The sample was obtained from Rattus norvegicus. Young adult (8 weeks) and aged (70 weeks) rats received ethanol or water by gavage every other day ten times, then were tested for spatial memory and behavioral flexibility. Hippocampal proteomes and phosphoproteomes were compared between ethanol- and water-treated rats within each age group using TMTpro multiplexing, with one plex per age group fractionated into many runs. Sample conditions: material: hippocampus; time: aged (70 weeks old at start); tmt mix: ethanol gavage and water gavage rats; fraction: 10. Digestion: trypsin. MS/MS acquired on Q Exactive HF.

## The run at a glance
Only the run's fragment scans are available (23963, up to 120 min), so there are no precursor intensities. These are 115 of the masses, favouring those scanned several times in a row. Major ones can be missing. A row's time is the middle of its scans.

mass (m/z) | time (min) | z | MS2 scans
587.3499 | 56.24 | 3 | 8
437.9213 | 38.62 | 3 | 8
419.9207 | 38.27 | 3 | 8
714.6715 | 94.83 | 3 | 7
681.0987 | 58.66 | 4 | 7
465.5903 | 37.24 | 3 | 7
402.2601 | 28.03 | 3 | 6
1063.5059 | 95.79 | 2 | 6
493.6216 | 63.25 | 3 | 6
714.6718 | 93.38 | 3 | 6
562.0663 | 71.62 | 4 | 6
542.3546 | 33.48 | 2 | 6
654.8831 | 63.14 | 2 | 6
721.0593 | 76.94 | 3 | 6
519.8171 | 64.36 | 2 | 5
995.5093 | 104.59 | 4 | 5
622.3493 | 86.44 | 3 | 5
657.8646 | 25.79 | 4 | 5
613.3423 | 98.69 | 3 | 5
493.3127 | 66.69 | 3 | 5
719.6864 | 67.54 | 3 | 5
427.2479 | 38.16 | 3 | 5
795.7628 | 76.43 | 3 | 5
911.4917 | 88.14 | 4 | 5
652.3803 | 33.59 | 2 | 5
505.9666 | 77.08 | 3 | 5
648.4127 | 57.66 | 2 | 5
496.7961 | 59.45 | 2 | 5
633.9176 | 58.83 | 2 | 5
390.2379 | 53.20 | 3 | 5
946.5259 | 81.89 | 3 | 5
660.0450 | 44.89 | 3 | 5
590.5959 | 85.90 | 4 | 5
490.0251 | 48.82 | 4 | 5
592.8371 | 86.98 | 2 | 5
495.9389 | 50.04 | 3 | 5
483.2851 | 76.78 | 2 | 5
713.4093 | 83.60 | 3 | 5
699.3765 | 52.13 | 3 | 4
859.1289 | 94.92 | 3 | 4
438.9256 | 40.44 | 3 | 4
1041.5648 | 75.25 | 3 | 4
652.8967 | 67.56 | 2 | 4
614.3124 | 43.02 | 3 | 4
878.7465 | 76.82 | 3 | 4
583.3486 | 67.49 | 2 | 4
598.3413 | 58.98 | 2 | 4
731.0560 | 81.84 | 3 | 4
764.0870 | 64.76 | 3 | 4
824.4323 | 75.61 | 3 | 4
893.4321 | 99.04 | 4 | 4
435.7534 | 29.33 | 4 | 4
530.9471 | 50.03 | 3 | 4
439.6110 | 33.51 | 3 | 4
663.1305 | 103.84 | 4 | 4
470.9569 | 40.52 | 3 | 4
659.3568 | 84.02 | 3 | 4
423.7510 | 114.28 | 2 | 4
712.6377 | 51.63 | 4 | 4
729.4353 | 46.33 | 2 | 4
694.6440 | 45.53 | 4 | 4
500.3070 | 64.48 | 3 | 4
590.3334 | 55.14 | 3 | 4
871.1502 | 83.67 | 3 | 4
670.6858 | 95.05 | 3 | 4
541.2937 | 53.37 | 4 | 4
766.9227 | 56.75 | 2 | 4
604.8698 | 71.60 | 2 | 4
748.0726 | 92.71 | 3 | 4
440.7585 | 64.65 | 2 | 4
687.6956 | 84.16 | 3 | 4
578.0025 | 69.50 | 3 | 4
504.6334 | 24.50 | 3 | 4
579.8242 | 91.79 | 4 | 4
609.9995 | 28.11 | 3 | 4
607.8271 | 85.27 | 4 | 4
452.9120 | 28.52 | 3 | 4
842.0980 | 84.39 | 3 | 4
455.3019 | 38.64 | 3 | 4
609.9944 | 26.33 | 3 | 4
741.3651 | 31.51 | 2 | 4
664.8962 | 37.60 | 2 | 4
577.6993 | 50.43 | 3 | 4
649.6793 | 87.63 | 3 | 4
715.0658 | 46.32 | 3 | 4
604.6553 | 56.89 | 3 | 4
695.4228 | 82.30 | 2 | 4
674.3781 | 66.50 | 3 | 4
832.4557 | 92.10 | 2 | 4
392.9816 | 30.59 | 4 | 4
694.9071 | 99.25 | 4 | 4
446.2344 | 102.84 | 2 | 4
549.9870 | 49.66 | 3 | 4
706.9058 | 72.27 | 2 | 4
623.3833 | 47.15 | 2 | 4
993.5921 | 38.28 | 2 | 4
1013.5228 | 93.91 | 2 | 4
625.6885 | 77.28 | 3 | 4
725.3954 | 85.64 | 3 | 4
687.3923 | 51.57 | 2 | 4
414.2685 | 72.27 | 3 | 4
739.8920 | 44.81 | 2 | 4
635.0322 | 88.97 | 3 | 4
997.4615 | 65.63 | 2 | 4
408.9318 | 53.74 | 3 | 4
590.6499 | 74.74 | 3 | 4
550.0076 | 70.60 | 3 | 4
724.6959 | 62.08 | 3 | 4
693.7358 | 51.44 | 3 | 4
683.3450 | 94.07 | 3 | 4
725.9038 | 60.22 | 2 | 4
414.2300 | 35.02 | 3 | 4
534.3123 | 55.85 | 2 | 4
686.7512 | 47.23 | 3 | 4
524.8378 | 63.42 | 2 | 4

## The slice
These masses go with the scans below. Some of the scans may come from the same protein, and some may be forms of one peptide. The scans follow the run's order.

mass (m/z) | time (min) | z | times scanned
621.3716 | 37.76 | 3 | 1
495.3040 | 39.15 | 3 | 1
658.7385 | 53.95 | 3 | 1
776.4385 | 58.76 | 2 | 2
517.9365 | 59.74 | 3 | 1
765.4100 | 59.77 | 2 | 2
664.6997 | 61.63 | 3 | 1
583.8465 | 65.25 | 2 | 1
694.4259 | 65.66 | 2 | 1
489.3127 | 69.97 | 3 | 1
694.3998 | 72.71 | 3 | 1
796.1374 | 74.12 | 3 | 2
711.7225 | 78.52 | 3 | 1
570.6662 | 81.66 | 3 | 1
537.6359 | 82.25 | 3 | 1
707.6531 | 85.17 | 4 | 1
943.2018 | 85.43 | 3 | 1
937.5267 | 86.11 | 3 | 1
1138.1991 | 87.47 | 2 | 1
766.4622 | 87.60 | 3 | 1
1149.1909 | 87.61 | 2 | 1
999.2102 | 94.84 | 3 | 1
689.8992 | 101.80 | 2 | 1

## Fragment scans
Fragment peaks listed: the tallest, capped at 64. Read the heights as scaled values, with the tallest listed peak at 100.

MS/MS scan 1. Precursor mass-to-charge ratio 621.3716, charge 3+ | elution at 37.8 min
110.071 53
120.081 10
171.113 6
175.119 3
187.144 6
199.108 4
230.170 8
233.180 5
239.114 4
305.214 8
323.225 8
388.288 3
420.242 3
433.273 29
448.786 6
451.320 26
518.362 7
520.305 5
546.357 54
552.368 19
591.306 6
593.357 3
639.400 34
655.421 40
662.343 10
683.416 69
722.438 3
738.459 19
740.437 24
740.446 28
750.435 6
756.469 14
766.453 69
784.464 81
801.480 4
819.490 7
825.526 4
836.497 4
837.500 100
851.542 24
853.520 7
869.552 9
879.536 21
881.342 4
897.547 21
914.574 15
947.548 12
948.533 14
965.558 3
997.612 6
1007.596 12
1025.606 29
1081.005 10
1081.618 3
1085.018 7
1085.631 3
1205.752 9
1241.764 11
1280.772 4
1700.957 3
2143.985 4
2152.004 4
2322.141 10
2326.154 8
Annotated peaks: imm H = 110.071, int PT-CO = 171.113, int PT = 199.108, int HT = 239.114, cleaved tag = 305.214, b(1) = 433.273, y(1) = 451.320, a(2) = 518.362, b(2) = 546.357, y(2) = 552.368, y(3) = 639.400, a(3) = 655.421, b(3) = 683.416, y(4)-H2O = 722.438, y(4) = 740.446, a(4) = 756.469, b(4)-H2O = 766.453, b(4) = 784.464, y(5)-H2O = 819.490, y(5) = 837.500, a(5) = 869.552, b(5)-H2O = 879.536, b(5) = 897.547, y(6)-H2O = 947.548, y(6)-NH3 = 948.533, y(6) = 965.558, a(6) = 997.612, b(6)-H2O = 1007.596, b(6) = 1025.606
Top candidate: (tmtpro)-QLHTLQPTSTK(tmtpro)
Confidence in the match: almost certain, 99%
Protein: Protein rogdi homolog (Rogdi, Q4V7D2)

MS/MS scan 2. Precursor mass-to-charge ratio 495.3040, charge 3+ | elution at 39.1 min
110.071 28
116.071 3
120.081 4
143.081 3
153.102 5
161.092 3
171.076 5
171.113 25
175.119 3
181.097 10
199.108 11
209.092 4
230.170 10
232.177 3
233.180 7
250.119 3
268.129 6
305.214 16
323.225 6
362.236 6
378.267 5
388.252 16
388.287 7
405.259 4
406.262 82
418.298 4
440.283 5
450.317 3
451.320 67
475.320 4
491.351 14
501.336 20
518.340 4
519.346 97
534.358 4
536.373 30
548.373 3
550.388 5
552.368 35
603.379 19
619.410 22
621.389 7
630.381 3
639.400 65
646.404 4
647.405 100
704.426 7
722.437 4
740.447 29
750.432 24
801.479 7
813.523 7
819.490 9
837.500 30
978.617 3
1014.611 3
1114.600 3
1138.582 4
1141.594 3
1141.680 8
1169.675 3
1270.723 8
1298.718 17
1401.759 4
Relative to scan 1, this peptide measures about 378.20 Da lighter. Shared peaks include scan 1's y(1), y(2), y(3), y(4) and y(5). Moved by the same mass: scan 1's b(4) to 406.262 (b(1) here), b(5) to 519.346 (b(2) here), b(6) to 647.405 (b(3) here).
Annotated peaks: int PT-CO = 171.113, int PT-H2O = 181.097, int PT = 199.108, cleaved tag = 305.214, a(1) = 378.267, b(1) = 406.262, y(1) = 451.320, a(2) = 491.351, b(2)-H2O = 501.336, b(2) = 519.346, y(2)-H2O = 534.358, y(2) = 552.368, a(3) = 619.410, y(3)-H2O = 621.389, b(3)-NH3 = 630.381, y(3) = 639.400, b(3) = 647.405, y(4)-H2O = 722.437, y(4) = 740.447, y(5)-H2O = 819.490, y(5) = 837.500
Top candidate: (tmtpro)-TLQPTSTK(tmtpro)
Confidence in the match: almost certain, 99%
Protein: Protein rogdi homolog (Rogdi, Q4V7D2)

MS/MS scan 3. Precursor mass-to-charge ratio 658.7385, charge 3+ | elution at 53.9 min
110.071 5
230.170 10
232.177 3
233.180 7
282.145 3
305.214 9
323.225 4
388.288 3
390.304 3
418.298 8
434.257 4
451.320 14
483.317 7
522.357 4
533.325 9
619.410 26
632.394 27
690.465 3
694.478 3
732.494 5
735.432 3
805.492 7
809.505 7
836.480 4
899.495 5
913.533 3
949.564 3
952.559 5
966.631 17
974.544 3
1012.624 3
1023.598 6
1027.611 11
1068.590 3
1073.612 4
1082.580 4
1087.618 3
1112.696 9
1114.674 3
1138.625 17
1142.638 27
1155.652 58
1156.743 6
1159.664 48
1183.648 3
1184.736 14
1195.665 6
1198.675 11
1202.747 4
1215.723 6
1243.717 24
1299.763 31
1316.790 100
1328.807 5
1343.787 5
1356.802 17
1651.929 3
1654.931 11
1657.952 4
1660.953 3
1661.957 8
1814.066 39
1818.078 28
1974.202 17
Annotated peaks: none made
Top candidate: unidentified

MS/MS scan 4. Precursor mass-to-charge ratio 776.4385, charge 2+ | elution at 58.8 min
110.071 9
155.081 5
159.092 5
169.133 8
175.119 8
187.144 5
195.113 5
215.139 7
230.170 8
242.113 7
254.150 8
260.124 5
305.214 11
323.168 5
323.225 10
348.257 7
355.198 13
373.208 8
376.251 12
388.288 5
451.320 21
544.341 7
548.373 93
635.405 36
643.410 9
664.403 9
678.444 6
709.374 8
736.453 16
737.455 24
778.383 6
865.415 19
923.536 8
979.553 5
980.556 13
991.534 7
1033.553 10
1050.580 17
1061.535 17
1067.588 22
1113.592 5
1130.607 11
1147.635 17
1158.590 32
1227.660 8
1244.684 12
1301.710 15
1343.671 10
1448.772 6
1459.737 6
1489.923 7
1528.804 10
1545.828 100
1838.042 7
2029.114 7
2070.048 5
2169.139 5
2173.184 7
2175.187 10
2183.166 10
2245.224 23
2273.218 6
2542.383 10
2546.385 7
Annotated peaks: imm W = 159.092, a(2) = 187.144, b(2) = 215.139, int TGT-H2O = 242.113, b(3)-H2O = 254.150, int TGT = 260.124, cleaved tag = 305.214, b(4)-H2O = 355.198, b(4) = 373.208, y(1) = 451.320, y(2) = 548.373, y(3) = 635.405, y(4) = 736.453, y(6) = 979.553
Top candidate: LTGTLSGWTSPK(tmtpro)
Confidence in the match: almost certain, 99%
Protein: Aconitate hydratase, mitochondrial (Aco2, Q9ER34)

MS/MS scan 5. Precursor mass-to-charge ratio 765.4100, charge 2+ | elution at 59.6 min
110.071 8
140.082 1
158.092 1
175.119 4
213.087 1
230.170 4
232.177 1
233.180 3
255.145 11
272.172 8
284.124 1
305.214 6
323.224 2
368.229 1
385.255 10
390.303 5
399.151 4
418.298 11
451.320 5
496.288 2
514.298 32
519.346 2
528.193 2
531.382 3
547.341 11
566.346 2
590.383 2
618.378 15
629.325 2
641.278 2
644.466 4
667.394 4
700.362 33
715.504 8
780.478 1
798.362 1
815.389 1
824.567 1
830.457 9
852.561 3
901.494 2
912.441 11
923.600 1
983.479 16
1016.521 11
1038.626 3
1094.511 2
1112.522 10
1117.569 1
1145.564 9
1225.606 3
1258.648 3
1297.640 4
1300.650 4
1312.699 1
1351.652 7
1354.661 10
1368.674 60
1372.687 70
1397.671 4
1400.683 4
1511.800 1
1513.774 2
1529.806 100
Annotated peaks: y(1)-NH3 = 158.092, y(1) = 175.119, y(2)-NH3 = 255.145, y(2) = 272.172, int APD = 284.124, cleaved tag = 305.214, y(3)-NH3 = 368.229, y(3) = 385.255, a(1) = 390.303, int PDAD = 399.151, b(1) = 418.298, y(4)-H2O = 496.288, y(4) = 514.298, a(2) = 519.346, int PDADE = 528.193, b(2) = 547.341, a(3) = 590.383, b(3) = 618.378, y(5) = 629.325, int PDADEL = 641.278, y(6) = 700.362, y(7)-NH3 = 798.362, y(7) = 815.389, b(5) = 830.457, b(6) = 901.494, y(8) = 912.441, y(9) = 983.479, b(7) = 1016.521, y(10)-H2O = 1094.511, y(10) = 1112.522, a(8) = 1117.569, b(8) = 1145.564, b(9) = 1258.648, precursor = 1529.806
Top candidate: (tmtpro)-LEAPDADELPR
Confidence in the match: almost certain, 99%
Protein: Aconitate hydratase, mitochondrial (Aco2, Q9ER34)

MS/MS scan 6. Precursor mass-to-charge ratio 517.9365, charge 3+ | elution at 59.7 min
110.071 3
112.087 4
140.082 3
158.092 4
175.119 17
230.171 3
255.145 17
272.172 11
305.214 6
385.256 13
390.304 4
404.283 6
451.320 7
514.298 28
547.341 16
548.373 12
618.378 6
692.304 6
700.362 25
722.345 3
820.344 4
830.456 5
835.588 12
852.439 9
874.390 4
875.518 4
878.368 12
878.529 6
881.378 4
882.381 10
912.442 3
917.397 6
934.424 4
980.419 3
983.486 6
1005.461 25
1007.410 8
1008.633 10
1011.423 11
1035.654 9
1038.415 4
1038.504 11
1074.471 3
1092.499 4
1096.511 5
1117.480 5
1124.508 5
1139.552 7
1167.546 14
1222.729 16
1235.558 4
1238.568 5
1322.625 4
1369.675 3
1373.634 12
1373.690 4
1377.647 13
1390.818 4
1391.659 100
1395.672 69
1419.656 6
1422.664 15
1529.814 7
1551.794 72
Relative to scan 5, the neutral mass is about 21.98 Da heavier. Recurring here: scan 5's b(2), b(3), y(1), y(2), y(3), y(4) and y(6). Moved by the same mass: scan 5's b(5) to 852.439, b(7) to 1038.504, b(8) to 1167.546, y(8) to 934.424, y(9) to 1005.461.
Annotated peaks: imm R-NH3 = 112.087, y(1)-NH3 = 158.092, y(1) = 175.119, y(2)-NH3 = 255.145, y(2) = 272.172, cleaved tag = 305.214, y(3) = 385.256, a(1) = 390.304, y(4) = 514.298, b(2) = 547.341, b(3) = 618.378, y(6) = 700.362, y(7)-NH3 = 820.344, b(5) = 852.439, y(8)-NH3 = 917.397, y(8) = 934.424, y(9) = 1005.461, b(7) = 1038.504, y(10)-NH3 = 1117.480, a(8) = 1139.552, b(8) = 1167.546, precursor = 1551.794
Top candidate: (tmtpro)-LEAPDADELPR with a sodium ion in place of a proton (+21.982 Da) (unlocalised)
Confidence in the match: highly likely, 90%
Protein: Aconitate hydratase, mitochondrial (Aco2, Q9ER34)

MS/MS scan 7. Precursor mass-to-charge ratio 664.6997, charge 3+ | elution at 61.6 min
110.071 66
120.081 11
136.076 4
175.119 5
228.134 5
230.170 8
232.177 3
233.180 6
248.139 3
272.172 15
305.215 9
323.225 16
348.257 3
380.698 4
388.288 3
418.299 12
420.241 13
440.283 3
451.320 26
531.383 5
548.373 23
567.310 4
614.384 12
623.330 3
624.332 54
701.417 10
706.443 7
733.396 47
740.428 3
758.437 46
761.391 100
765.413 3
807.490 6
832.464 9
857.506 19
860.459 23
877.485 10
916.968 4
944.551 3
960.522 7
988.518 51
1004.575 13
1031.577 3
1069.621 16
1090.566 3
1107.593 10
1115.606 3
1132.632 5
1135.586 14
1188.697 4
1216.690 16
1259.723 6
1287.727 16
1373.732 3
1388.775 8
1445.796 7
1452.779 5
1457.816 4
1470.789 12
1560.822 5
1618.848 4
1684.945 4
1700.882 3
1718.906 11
Annotated peaks: imm H = 110.071, imm F = 120.081, imm Y = 136.076, int VQ = 228.134, cleaved tag = 305.215, b(1) = 420.241, y(1) = 451.320, b(2) = 567.310, y(2) = 614.384, b(3) = 624.332, y(3) = 701.417, a(4) = 733.396, y(4)-H2O = 740.428, y(4) = 758.437, b(4) = 761.391, a(5) = 832.464, y(5) = 857.506, b(5) = 860.459, a(6) = 960.522, b(6) = 988.518, y(6) = 1004.575, a(7) = 1107.593, y(7)-NH3 = 1115.606, y(7) = 1132.632, b(7) = 1135.586
Top candidate: (tmtpro)-DFGHVQFVGSYK(tmtpro)
Confidence in the match: almost certain, 99%
Protein: EGF-like repeat and discoidin I-like domain-containing protein 3 (Edil3, A6I4M7)

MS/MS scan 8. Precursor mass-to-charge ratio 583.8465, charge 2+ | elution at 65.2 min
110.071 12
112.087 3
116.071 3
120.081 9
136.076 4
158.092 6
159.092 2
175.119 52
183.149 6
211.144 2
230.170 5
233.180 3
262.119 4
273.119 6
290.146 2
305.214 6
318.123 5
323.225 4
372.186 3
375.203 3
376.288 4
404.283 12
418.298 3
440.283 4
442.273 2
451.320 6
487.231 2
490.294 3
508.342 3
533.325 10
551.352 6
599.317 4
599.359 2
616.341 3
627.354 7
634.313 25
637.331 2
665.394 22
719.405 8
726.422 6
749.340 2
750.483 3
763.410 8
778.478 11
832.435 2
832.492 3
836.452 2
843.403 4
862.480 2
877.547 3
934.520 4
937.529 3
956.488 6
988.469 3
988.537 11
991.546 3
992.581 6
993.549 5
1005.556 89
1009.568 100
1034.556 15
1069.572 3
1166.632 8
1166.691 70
Annotated peaks: imm R-NH3 = 112.087, imm F = 120.081, y(1)-NH3 = 158.092, y(1) = 175.119, y(2)-NH3 = 273.119, y(2) = 290.146, cleaved tag = 305.214, y(3)-NH3 = 372.186, int FNI = 375.203, a(1) = 376.288, b(1) = 404.283, b(2) = 551.352, y(5)-NH3 = 599.317, y(5) = 616.341, b(3) = 665.394, a(4) = 750.483, y(6) = 763.410, b(4) = 778.478, b(5) = 877.547, b(6) = 992.581, precursor = 1166.691
Top candidate: (tmtpro)-VFNIVDR
Confidence in the match: almost certain, 99%
Protein: E3 ubiquitin-protein ligase listerin (Ltn1, F1M9Q3)

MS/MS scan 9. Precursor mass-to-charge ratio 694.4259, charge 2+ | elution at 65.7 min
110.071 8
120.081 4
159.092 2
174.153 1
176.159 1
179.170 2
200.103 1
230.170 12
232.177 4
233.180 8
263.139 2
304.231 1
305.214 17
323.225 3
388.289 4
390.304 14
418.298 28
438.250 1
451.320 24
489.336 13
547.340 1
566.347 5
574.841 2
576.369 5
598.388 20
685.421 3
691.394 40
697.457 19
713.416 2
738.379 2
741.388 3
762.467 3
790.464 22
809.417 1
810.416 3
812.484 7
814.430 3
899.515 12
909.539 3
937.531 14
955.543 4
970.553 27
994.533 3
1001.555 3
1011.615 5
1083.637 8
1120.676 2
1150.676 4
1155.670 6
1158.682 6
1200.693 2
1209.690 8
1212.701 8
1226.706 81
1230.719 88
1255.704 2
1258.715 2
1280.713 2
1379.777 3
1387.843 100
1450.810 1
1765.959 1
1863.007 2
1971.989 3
Annotated peaks: imm F = 120.081, cleaved tag = 305.214, a(1) = 390.304, b(1) = 418.298, y(1) = 451.320, b(2) = 489.336, b(3) = 576.369, y(2) = 598.388, precursor-H2O 2+ = 685.421, b(4) = 691.394, y(3) = 697.457, a(5) = 762.467, b(5) = 790.464, y(4) = 812.484, y(5) = 899.515, a(6) = 909.539, b(6) = 937.531, y(6) = 970.553, precursor = 1387.843
Top candidate: (tmtpro)-IASDVFK(tmtpro)
Confidence in the match: almost certain, 99%
Protein: Arachidonate--CoA ligase (Slc27a4, A6JTS4)

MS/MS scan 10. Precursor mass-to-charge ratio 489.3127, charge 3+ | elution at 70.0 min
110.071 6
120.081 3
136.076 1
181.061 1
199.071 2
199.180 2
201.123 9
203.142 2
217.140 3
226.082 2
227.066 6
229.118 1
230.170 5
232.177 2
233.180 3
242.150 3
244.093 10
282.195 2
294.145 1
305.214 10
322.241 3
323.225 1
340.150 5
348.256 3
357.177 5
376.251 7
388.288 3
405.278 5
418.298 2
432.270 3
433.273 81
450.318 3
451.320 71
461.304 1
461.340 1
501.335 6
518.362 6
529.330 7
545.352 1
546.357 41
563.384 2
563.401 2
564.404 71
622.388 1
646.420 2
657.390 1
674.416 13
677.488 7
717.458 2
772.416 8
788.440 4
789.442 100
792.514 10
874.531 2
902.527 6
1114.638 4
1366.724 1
Annotated peaks: int DI-CO = 201.123, int DI = 229.118, int LQ = 242.150, int QD = 244.093, cleaved tag = 305.214, int LQD = 357.177, a(1) = 405.278, b(1) = 433.273, y(1) = 451.320, a(2) = 518.362, b(2)-NH3 = 529.330, b(2) = 546.357, y(2) = 564.404, a(3) = 646.420, b(3)-NH3 = 657.390, b(3) = 674.416, y(3) = 677.488, b(4)-NH3 = 772.416, b(4) = 789.442, y(4) = 792.514, a(5) = 874.531, b(5) = 902.527
Top candidate: (tmtpro)-QLQDILK(tmtpro)
Confidence in the match: almost certain, 99%
Protein: Protein rogdi homolog (Rogdi, Q4V7D2)

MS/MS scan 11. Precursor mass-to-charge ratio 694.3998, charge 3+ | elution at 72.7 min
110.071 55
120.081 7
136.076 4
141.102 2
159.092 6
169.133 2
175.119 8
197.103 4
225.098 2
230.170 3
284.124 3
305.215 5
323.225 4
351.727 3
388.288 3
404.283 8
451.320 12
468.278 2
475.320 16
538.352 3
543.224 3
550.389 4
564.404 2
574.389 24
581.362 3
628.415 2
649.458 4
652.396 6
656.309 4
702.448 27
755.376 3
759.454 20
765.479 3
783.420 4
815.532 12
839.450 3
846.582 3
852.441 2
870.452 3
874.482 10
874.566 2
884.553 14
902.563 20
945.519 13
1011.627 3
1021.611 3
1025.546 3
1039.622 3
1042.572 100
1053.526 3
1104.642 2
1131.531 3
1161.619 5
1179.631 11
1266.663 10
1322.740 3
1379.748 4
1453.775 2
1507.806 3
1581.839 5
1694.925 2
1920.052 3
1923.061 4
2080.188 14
Annotated peaks: imm H = 110.071, y(1) = 175.119, int SH-CO = 197.103, int SH = 225.098, int PAD = 284.124, cleaved tag = 305.215, b(1) = 404.283, b(2) = 475.320, int PADMQ = 543.224, b(3) = 574.389, y(5) = 628.415, int PADMQL = 656.309, b(4) = 702.448, y(6) = 759.454, b(5) = 815.532, y(7) = 874.482, a(6) = 874.566, b(6)-H2O = 884.553, b(6) = 902.563, y(8) = 945.519, a(7) = 1011.627, b(7)-H2O = 1021.611, y(9)-NH3 = 1025.546, b(7) = 1039.622, y(9) = 1042.572, y(10)-H2O = 1161.619, y(10) = 1179.631, y(11) = 1266.663, b(10) = 1322.740, y(12) = 1379.748, b(11) = 1453.775, y(13) = 1507.806, b(12) = 1581.839, b(13) = 1694.925
Top candidate: (tmtpro)-VAVQLSHPADMQLVLR
Confidence in the match: almost certain, 99%
Protein: Kinesin family member 13B (Kif13b, A0ABK0LK29)
Another precursor seems to contribute: (tmtpro)-YISDSM(ox)NWLNSK(tmtpro) (3+), giving y(1) = 451.320, y(2) = 538.352, b(2) = 581.362, y(3) = 652.396, y(4) = 765.479, b(4) = 783.420, b(5) = 870.452, b(7) = 1131.531

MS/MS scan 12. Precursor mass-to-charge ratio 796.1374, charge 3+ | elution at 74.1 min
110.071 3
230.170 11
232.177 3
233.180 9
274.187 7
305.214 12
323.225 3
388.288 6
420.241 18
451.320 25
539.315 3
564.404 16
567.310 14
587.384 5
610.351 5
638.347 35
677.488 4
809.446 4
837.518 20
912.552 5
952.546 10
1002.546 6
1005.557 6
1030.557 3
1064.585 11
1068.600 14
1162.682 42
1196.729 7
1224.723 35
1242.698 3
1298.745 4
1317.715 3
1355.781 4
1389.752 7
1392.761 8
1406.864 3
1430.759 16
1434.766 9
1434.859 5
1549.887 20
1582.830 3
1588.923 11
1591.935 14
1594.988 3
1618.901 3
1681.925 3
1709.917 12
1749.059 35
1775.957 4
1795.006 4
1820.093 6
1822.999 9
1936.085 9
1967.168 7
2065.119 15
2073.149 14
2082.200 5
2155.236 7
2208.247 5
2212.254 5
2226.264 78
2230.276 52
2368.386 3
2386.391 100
Annotated peaks: cleaved tag = 305.214, b(1) = 420.241, y(1) = 451.320, a(2) = 539.315, y(2) = 564.404, b(2) = 567.310, int PGK(tmtpro) = 587.384, a(3) = 610.351, b(3) = 638.347, y(3) = 677.488, y(4) = 837.518, int PGK(tmtpro)PLN(deam) = 912.552, y(5) = 952.546, y(7) = 1162.682, a(6) = 1196.729, b(6) = 1224.723, a(8) = 1406.864, b(8) = 1434.859, b(9) = 1549.887, y(8) = 1594.988, a(10) = 1681.925, b(10) = 1709.917, y(10) = 1749.059, a(11) = 1795.006, y(11) = 1820.093, b(11) = 1822.999, b(12) = 1936.085, y(12) = 1967.168, precursor = 2386.391
Top candidate: (tmtpro)-DFAPGK(tmtpro)PLN(deam)C(cam)IIK(tmtpro)
Confidence in the match: almost certain, 99%
Protein: Aconitate hydratase, mitochondrial (Aco2, Q9ER34)

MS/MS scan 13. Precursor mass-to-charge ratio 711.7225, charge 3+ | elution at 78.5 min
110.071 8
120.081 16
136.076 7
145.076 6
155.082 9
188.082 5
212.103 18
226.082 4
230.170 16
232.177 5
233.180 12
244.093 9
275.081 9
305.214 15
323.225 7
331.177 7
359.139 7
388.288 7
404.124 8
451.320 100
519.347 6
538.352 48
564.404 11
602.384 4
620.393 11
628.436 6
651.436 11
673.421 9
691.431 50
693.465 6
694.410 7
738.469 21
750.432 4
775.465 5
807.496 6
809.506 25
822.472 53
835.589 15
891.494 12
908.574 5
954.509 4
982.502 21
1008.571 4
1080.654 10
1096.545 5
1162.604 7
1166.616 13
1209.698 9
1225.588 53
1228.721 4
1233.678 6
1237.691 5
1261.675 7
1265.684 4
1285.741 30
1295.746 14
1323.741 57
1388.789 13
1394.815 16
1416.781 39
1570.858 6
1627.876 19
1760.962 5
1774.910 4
Annotated peaks: int NE-H2O = 226.082, int NE = 244.093, int C(cam)N = 275.081, cleaved tag = 305.214, int C(cam)NE = 404.124, y(1) = 451.320, b(2) = 519.347, y(2) = 538.352, b(3)-H2O = 602.384, b(3) = 620.393, y(3) = 651.436, b(4)-H2O = 673.421, b(4) = 691.431, y(4) = 738.469, y(5) = 809.506, b(5) = 822.472, y(6) = 908.574, a(6) = 954.509, b(6) = 982.502, b(7) = 1096.545, b(8) = 1225.588
Top candidate: (tmtpro)-LTTAMC(cam)NEVASLSK(tmtpro)
Confidence in the match: almost certain, 99%
Protein: Family with sequence similarity 114, member A1 (Fam114a1, A0A8I5ZXD6)

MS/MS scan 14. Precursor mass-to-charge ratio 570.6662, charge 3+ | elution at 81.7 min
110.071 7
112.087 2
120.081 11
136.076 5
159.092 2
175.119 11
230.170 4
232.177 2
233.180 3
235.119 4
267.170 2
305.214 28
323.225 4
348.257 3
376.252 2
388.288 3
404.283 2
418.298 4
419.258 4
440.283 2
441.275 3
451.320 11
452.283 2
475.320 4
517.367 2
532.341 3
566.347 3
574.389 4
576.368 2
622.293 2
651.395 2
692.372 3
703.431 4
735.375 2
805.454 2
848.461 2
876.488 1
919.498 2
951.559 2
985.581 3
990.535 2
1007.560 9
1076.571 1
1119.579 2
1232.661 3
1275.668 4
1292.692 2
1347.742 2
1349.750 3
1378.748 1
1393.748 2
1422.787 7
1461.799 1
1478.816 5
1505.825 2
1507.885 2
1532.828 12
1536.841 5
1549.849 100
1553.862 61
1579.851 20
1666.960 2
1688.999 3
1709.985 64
Annotated peaks: imm R-NH3 = 112.087, y(1) = 175.119, cleaved tag = 305.214, b(1) = 418.298, b(2) = 475.320, b(3) = 574.389, y(9) = 985.581, y(10)-NH3 = 1119.579, y(12)-NH3 = 1275.668, y(12) = 1292.692, b(11) = 1422.787, precursor = 1709.985
Top candidate: (tmtpro)-LGVEAALINTNLR + a sodium ion in place of a proton (+21.982 Da) (site open)
Confidence in the match: about even, 40%
Protein: Arachidonate--CoA ligase (Slc27a4, A6JTS4), if the peptide is right

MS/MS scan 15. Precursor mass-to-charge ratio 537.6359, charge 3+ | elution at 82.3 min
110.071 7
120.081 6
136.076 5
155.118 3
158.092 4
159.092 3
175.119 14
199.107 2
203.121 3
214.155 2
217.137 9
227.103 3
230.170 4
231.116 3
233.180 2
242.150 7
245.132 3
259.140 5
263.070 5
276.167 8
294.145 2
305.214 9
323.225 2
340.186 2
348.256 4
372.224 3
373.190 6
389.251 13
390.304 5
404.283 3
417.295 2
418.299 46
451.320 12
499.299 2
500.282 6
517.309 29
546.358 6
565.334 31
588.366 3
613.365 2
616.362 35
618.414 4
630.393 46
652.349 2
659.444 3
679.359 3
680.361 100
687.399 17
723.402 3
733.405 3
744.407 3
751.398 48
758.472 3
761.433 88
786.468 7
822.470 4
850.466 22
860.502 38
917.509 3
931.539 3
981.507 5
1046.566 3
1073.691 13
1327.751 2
Annotated peaks: y(1)-NH3 = 158.092, y(1) = 175.119, int VM-CO = 203.121, int LQ-CO = 214.155, int ML-CO = 217.137, int VM = 231.116, int LQ = 242.150, int ML = 245.132, y(2)-NH3 = 259.140, int M(ox)D = 263.070, y(2) = 276.167, cleaved tag = 305.214, y(3)-NH3 = 372.224, int MLQ = 373.190, y(3) = 389.251, a(1) = 390.304, b(1) = 418.299, y(4)-H2O = 499.299, y(4)-NH3 = 500.282, y(4) = 517.309, b(2) = 565.334, y(5)-NH3 = 613.365, b(3)-CH4SO = 616.362, y(5) = 630.393, b(3) = 680.361, b(4)-CH4SO = 687.399, a(4) = 723.402, y(6)-NH3 = 744.407, b(4) = 751.398, y(6) = 761.433, b(5)-CH4SO = 786.468, a(5) = 822.470, b(5) = 850.466, y(7) = 860.502, b(6)-CH4SO = 917.509, y(8) = 931.539, b(6) = 981.507, y(9) = 1046.566
Top candidate: (tmtpro)-LM(ox)DAVMLQLTR
Confidence in the match: almost certain, 99%
Protein: Protein rogdi homolog (Rogdi, Q4V7D2)

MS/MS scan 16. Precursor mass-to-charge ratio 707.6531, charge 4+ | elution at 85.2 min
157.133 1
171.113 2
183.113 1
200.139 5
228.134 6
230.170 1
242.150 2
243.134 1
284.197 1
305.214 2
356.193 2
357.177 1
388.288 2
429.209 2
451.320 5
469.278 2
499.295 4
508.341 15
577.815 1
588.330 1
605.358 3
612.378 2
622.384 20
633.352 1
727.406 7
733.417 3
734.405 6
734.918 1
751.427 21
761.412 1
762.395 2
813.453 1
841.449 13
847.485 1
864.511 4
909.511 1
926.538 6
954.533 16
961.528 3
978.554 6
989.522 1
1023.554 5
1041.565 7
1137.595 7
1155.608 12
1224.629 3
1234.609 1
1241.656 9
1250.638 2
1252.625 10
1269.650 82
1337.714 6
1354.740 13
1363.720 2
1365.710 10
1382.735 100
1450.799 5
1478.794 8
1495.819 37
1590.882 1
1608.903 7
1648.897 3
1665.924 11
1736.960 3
Annotated peaks: int IG = 171.113, int NI-CO = 200.139, int NI = 228.134, int IGA = 242.150, int IE = 243.134, int LIG = 284.197, cleaved tag = 305.214, int GAIN = 356.193, int NIE = 357.177, int NISN = 429.209, y(1) = 451.320, b(2) = 499.295, y(2) = 508.341, y(3)-NH3 = 605.358, b(3) = 612.378, y(3) = 622.384, b(4) = 727.406, y(4)-H2O = 733.417, y(4)-NH3 = 734.405, y(4) = 751.427, a(5) = 813.453, b(5) = 841.449, y(5)-NH3 = 847.485, y(5) = 864.511, a(6) = 926.538, b(6) = 954.533, y(6)-NH3 = 961.528, y(6) = 978.554, b(7)-H2O = 1023.554, b(7) = 1041.565, b(8)-H2O = 1137.595, b(8) = 1155.608, a(9) = 1241.656, b(9)-NH3 = 1252.625, b(9) = 1269.650, a(10) = 1354.740, b(10)-NH3 = 1365.710, b(10) = 1382.735, b(11)-NH3 = 1478.794, b(11) = 1495.819, b(12)-H2O = 1590.882, b(12) = 1608.903, b(13)-NH3 = 1648.897, b(13) = 1665.924, b(14) = 1736.960
Top candidate: (tmtpro)-GHLDNISNNLLIGAINIENGK(tmtpro)
Confidence in the match: almost certain, 99%
Protein: Aconitate hydratase, mitochondrial (Aco2, Q9ER34)

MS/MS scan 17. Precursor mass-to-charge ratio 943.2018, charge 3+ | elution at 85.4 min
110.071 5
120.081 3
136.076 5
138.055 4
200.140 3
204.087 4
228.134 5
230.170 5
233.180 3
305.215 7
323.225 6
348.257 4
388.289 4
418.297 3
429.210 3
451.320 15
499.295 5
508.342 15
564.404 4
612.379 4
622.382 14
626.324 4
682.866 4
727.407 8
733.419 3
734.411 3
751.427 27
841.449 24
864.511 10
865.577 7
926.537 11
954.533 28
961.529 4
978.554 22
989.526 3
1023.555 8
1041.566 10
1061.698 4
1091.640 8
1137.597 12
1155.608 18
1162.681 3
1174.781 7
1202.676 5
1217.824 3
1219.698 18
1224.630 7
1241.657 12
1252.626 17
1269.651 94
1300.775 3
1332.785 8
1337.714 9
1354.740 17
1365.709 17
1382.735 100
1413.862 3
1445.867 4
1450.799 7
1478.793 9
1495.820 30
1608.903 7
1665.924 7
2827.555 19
Same neutral mass as scan 16, in a different charge state and at about the same time. The peaks in common include scan 16's b(12), b(13), y(1), y(2), y(3), y(4), y(5) and y(6).
Annotated peaks: imm H = 110.071, int NI-CO = 200.140, int NI = 228.134, cleaved tag = 305.215, int NISN = 429.210, y(1) = 451.320, b(2) = 499.295, y(2) = 508.342, b(3) = 612.379, y(3) = 622.382, b(9)-H2O 2+ = 626.324, b(10)-H2O 2+ = 682.866, b(4) = 727.407, y(4)-H2O = 733.419, y(4) = 751.427, b(5) = 841.449, y(5) = 864.511, a(6) = 926.537, b(6) = 954.533, y(6)-NH3 = 961.529, y(6) = 978.554, b(7)-H2O = 1023.555, b(7) = 1041.566, y(7) = 1091.640, b(8)-H2O = 1137.597, b(8) = 1155.608, y(8) = 1162.681, y(9)-NH3 = 1202.676, y(9) = 1219.698, a(9) = 1241.657, b(9)-NH3 = 1252.626, b(9) = 1269.651, y(10) = 1332.785, a(10) = 1354.740, b(10)-NH3 = 1365.709, b(10) = 1382.735, y(11) = 1445.867, b(11)-NH3 = 1478.793, b(11) = 1495.820, b(12) = 1608.903, b(13) = 1665.924
Top candidate: (tmtpro)-GHLDNISNNLLIGAINIENGK(tmtpro)
Confidence in the match: almost certain, 99%
Protein: Aconitate hydratase, mitochondrial (Aco2, Q9ER34)

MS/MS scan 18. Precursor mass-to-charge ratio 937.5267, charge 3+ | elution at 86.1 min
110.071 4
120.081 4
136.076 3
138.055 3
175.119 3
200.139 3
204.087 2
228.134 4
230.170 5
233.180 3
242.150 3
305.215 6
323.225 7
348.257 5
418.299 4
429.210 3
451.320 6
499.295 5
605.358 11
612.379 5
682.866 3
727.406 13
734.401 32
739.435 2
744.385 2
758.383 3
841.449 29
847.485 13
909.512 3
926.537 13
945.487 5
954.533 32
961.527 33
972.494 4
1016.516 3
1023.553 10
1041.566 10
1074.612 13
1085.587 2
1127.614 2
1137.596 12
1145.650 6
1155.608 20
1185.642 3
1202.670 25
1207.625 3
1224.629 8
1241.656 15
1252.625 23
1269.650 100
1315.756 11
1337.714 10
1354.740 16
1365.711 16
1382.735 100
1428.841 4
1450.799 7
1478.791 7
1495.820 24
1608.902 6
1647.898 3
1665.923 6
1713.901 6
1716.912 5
Compared with scan 16, the neutral mass is about 17.03 Da lighter. Recurring here: that scan's b(7), b(8), b(9), b(10), b(11), b(12), b(13) and y(1). Shifted by that mass: that scan's y(3) to 605.358, y(4) to 734.401, y(5) to 847.485, y(6) to 961.527.
Annotated peaks: imm H = 110.071, int NI-CO = 200.139, int NI = 228.134, int IGA = 242.150, cleaved tag = 305.215, int NISN = 429.210, y(1) = 451.320, b(2) = 499.295, y(3) = 605.358, b(3) = 612.379, b(10)-H2O 2+ = 682.866, b(4) = 727.406, y(4) = 734.401, b(5) = 841.449, y(5) = 847.485, a(6) = 926.537, b(6) = 954.533, y(6) = 961.527, b(7)-H2O = 1023.553, b(7) = 1041.566, y(7) = 1074.612, a(8) = 1127.614, b(8)-H2O = 1137.596, y(8) = 1145.650, b(8) = 1155.608, y(9)-NH3 = 1185.642, y(9) = 1202.670, a(9) = 1241.656, b(9)-NH3 = 1252.625, b(9) = 1269.650, y(10) = 1315.756, a(10) = 1354.740, b(10)-NH3 = 1365.711, b(10) = 1382.735, y(11) = 1428.841, b(11)-NH3 = 1478.791, b(11) = 1495.820, b(12) = 1608.902, b(13) = 1665.923
Top candidate: (tmtpro)-GHLDNISNNLLIGAINIEN(-nh3)GK(tmtpro)
Confidence in the match: more likely than not, 75%
Protein: Aconitate hydratase, mitochondrial (Aco2, Q9ER34), if the peptide is right

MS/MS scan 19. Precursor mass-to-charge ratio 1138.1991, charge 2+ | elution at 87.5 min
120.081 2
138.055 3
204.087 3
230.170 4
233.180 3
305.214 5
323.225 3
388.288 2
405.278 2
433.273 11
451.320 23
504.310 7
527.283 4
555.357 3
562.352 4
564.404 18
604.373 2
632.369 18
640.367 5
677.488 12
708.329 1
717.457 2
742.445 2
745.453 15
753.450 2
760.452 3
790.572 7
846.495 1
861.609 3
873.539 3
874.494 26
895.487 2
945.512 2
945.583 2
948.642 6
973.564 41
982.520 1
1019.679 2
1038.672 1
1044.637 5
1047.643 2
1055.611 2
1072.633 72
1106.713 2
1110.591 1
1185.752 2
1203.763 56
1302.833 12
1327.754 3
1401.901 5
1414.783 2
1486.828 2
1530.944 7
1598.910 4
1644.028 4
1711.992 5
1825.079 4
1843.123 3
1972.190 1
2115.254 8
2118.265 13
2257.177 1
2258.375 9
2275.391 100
Annotated peaks: cleaved tag = 305.214, a(1) = 405.278, b(1) = 433.273, y(1) = 451.320, b(2) = 504.310, int PSASAL = 527.283, y(2) = 564.404, a(3) = 604.373, b(3) = 632.369, y(3) = 677.488, a(4) = 717.457, b(4) = 745.453, y(4) = 790.572, a(5) = 846.495, y(5) = 861.609, b(5) = 874.494, y(6) = 948.642, b(6) = 973.564, y(7) = 1019.679, a(7) = 1044.637, b(7)-NH3 = 1055.611, b(7) = 1072.633, y(8) = 1106.713, y(9)-H2O = 1185.752, y(9) = 1203.763, y(10) = 1302.833, b(10) = 1327.754, y(11) = 1401.901, b(11) = 1414.783, y(12) = 1530.944, b(13) = 1598.910, y(13) = 1644.028, b(14) = 1711.992, b(15) = 1825.079, y(15) = 1843.123, precursor = 2275.391
Top candidate: (tmtpro)-QAQIEVVPSASALIIK(tmtpro)
Confidence in the match: almost certain, 99%
Protein: Large ribosomal subunit protein uL11 (Rpl12, P23358)

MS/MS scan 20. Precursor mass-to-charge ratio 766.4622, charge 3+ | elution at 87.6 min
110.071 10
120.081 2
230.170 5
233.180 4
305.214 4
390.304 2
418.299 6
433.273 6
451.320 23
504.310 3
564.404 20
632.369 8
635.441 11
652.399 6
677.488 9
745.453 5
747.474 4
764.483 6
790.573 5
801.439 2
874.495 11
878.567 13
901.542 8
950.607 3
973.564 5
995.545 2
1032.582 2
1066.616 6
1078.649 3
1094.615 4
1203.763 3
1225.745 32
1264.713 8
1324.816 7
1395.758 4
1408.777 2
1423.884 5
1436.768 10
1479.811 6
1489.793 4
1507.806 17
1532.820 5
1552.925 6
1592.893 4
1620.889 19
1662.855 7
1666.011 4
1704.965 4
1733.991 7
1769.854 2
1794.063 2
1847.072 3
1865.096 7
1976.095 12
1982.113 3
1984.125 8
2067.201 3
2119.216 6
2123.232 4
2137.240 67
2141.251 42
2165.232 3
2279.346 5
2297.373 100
Annotated peaks: none made
Top candidate: no confident match

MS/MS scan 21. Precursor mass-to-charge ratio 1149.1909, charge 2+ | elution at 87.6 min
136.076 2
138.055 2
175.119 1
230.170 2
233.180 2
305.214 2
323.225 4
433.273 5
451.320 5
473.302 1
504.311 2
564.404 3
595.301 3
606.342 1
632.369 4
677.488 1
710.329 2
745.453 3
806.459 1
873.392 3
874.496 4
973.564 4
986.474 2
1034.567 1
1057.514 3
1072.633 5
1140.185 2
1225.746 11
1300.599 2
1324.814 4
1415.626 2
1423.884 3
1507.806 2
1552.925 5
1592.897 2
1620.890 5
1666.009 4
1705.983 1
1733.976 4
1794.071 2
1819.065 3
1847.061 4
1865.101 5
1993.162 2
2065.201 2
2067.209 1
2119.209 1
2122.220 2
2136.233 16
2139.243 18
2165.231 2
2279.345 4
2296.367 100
Annotated peaks: none made
Top candidate: unidentified

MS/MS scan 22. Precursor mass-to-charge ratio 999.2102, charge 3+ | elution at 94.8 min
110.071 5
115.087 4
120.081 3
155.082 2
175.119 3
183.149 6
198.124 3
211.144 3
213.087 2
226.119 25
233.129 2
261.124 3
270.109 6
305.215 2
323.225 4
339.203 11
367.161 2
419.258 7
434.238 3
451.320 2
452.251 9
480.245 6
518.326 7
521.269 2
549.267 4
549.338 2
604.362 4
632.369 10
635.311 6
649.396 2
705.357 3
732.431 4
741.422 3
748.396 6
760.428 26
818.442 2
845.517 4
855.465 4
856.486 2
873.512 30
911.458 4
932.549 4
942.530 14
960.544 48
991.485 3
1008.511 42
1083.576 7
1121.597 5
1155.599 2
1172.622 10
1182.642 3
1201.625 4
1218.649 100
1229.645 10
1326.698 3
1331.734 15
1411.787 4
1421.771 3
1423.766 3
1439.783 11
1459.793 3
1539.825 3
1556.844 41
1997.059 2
Annotated peaks: int GP = 155.082, y(1) = 175.119, int PL-CO = 183.149, int PQ-CO = 198.124, int PL = 211.144, int PD = 213.087, int PQ = 226.119, int PY-CO = 233.129, int PY = 261.124, int PDG = 270.109, cleaved tag = 305.215, int LPQ = 339.203, int PDGP = 367.161, b(1) = 419.258, y(4) = 434.238, int PDGPL = 480.245, b(2) = 518.326, y(5) = 521.269, int PLPQL = 549.338, b(3) = 632.369, y(6) = 635.311, a(4) = 732.431, y(7) = 748.396, b(4) = 760.428, a(5) = 845.517, b(5)-NH3 = 856.486, b(5) = 873.512, y(8) = 911.458, a(6) = 932.549, b(6)-H2O = 942.530, b(6) = 960.544, y(9)-NH3 = 991.485, y(9) = 1008.511, y(10) = 1121.597, b(8)-NH3 = 1155.599, b(8) = 1172.622, y(22) 2+ = 1182.642, y(11)-NH3 = 1201.625, y(11) = 1218.649, b(9) = 1229.645, b(10) = 1326.698, y(12) = 1331.734, a(11) = 1411.787, b(11)-H2O = 1421.771, b(11) = 1439.783, y(13) = 1459.793, y(14)-NH3 = 1539.825, y(14) = 1556.844
Top candidate: (tmtpro)-NVNQLSPDGPLPQLPLPYINSSATR
Confidence in the match: almost certain, 99%
Protein: Trafficking protein particle complex subunit 8 (Trappc8, F1M9W9)

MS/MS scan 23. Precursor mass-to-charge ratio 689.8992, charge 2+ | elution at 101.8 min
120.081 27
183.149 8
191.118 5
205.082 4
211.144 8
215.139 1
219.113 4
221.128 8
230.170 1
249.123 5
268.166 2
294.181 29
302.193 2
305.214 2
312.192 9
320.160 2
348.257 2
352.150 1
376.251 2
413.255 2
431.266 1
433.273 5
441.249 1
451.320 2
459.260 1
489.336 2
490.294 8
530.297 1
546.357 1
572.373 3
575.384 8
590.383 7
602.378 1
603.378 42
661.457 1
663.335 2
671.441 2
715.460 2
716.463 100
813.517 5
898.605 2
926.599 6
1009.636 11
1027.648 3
Annotated peaks: imm F = 120.081, int LP-CO = 183.149, int FA-CO = 191.118, y(2) = 205.082, int LP = 211.144, int LT = 215.139, int FA = 219.113, int TF-CO = 221.128, int TF = 249.123, int PLT-H2O = 294.181, cleaved tag = 305.214, int PLT = 312.192, int TFA = 320.160, y(3) = 352.150, b(1) = 433.273, int PLTF = 459.260, b(2) = 490.294, int PLTFA = 530.297, a(3) = 575.384, b(3) = 603.378, y(6) = 663.335, b(4) = 716.463, b(5) = 813.517, a(6) = 898.605, b(6) = 926.599, b(7)-H2O = 1009.636, b(7) = 1027.648
Top candidate: (tmtpro)-QGLLPLTFAD
Confidence in the match: almost certain, 99%
Protein: Aconitate hydratase, mitochondrial (Aco2, Q9ER34)

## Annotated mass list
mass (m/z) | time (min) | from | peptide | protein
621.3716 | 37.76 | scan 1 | (tmtpro)-QLHTLQPTSTK(tmtpro) | Rogdi
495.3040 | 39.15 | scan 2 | (tmtpro)-TLQPTSTK(tmtpro) | Rogdi
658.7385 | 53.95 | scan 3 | unknown | -
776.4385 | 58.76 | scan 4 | LTGTLSGWTSPK(tmtpro) | Aco2
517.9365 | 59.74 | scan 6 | (tmtpro)-LEAPDADELPR with a sodium ion in place of a proton (+21.982 Da); the site is not settled | Aco2
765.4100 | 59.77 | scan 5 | (tmtpro)-LEAPDADELPR | Aco2
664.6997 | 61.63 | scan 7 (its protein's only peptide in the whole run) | (tmtpro)-DFGHVQFVGSYK(tmtpro) | Edil3 (rests on one peptide)
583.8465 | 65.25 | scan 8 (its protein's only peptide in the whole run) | (tmtpro)-VFNIVDR | Ltn1 (rests on one peptide)
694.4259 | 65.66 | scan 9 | (tmtpro)-IASDVFK(tmtpro) | Slc27a4
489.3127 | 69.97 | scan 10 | (tmtpro)-QLQDILK(tmtpro) | Rogdi
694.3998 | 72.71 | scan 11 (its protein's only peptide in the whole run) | (tmtpro)-VAVQLSHPADMQLVLR | Kif13b (rests on one peptide)
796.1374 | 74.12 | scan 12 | (tmtpro)-DFAPGK(tmtpro)PLN(deam)C(cam)IIK(tmtpro) | Aco2
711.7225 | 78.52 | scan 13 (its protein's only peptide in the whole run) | (tmtpro)-LTTAMC(cam)NEVASLSK(tmtpro) | Fam114a1 (rests on one peptide)
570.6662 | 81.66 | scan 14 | (tmtpro)-LGVEAALINTNLR with a sodium ion in place of a proton (+21.982 Da) (unlocalised) (only a guess) | Slc27a4, if the peptide is right
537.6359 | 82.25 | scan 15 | (tmtpro)-LM(ox)DAVMLQLTR | Rogdi
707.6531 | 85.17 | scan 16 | (tmtpro)-GHLDNISNNLLIGAINIENGK(tmtpro) | Aco2
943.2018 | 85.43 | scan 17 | (tmtpro)-GHLDNISNNLLIGAINIENGK(tmtpro) | Aco2
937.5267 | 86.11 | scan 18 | (tmtpro)-GHLDNISNNLLIGAINIEN(-nh3)GK(tmtpro) (uncertain) | Aco2, if the peptide is right
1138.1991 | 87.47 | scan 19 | (tmtpro)-QAQIEVVPSASALIIK(tmtpro) | Rpl12
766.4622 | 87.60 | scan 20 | unknown | -
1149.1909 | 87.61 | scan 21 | unknown | -
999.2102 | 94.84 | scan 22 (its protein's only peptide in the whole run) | (tmtpro)-NVNQLSPDGPLPQLPLPYINSSATR | Trappc8 (rests on one peptide)
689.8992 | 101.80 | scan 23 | (tmtpro)-QGLLPLTFAD | Aco2

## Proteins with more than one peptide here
- Scans 1, 2, 10 and 15: 4 peptides of Protein rogdi homolog (Rogdi, Q4V7D2). These scans cover residues 33-39, 145-155 and 205-215 of its 287 residues.
- Scans 4, 5, 6, 12, 16, 17 and 23: 5 peptides of Aconitate hydratase, mitochondrial (Aco2, Q9ER34). These scans cover residues 234-245, 524-534, 608-628, 702-711 and 731-743 of its 780 residues. Scan 18 may belong here too.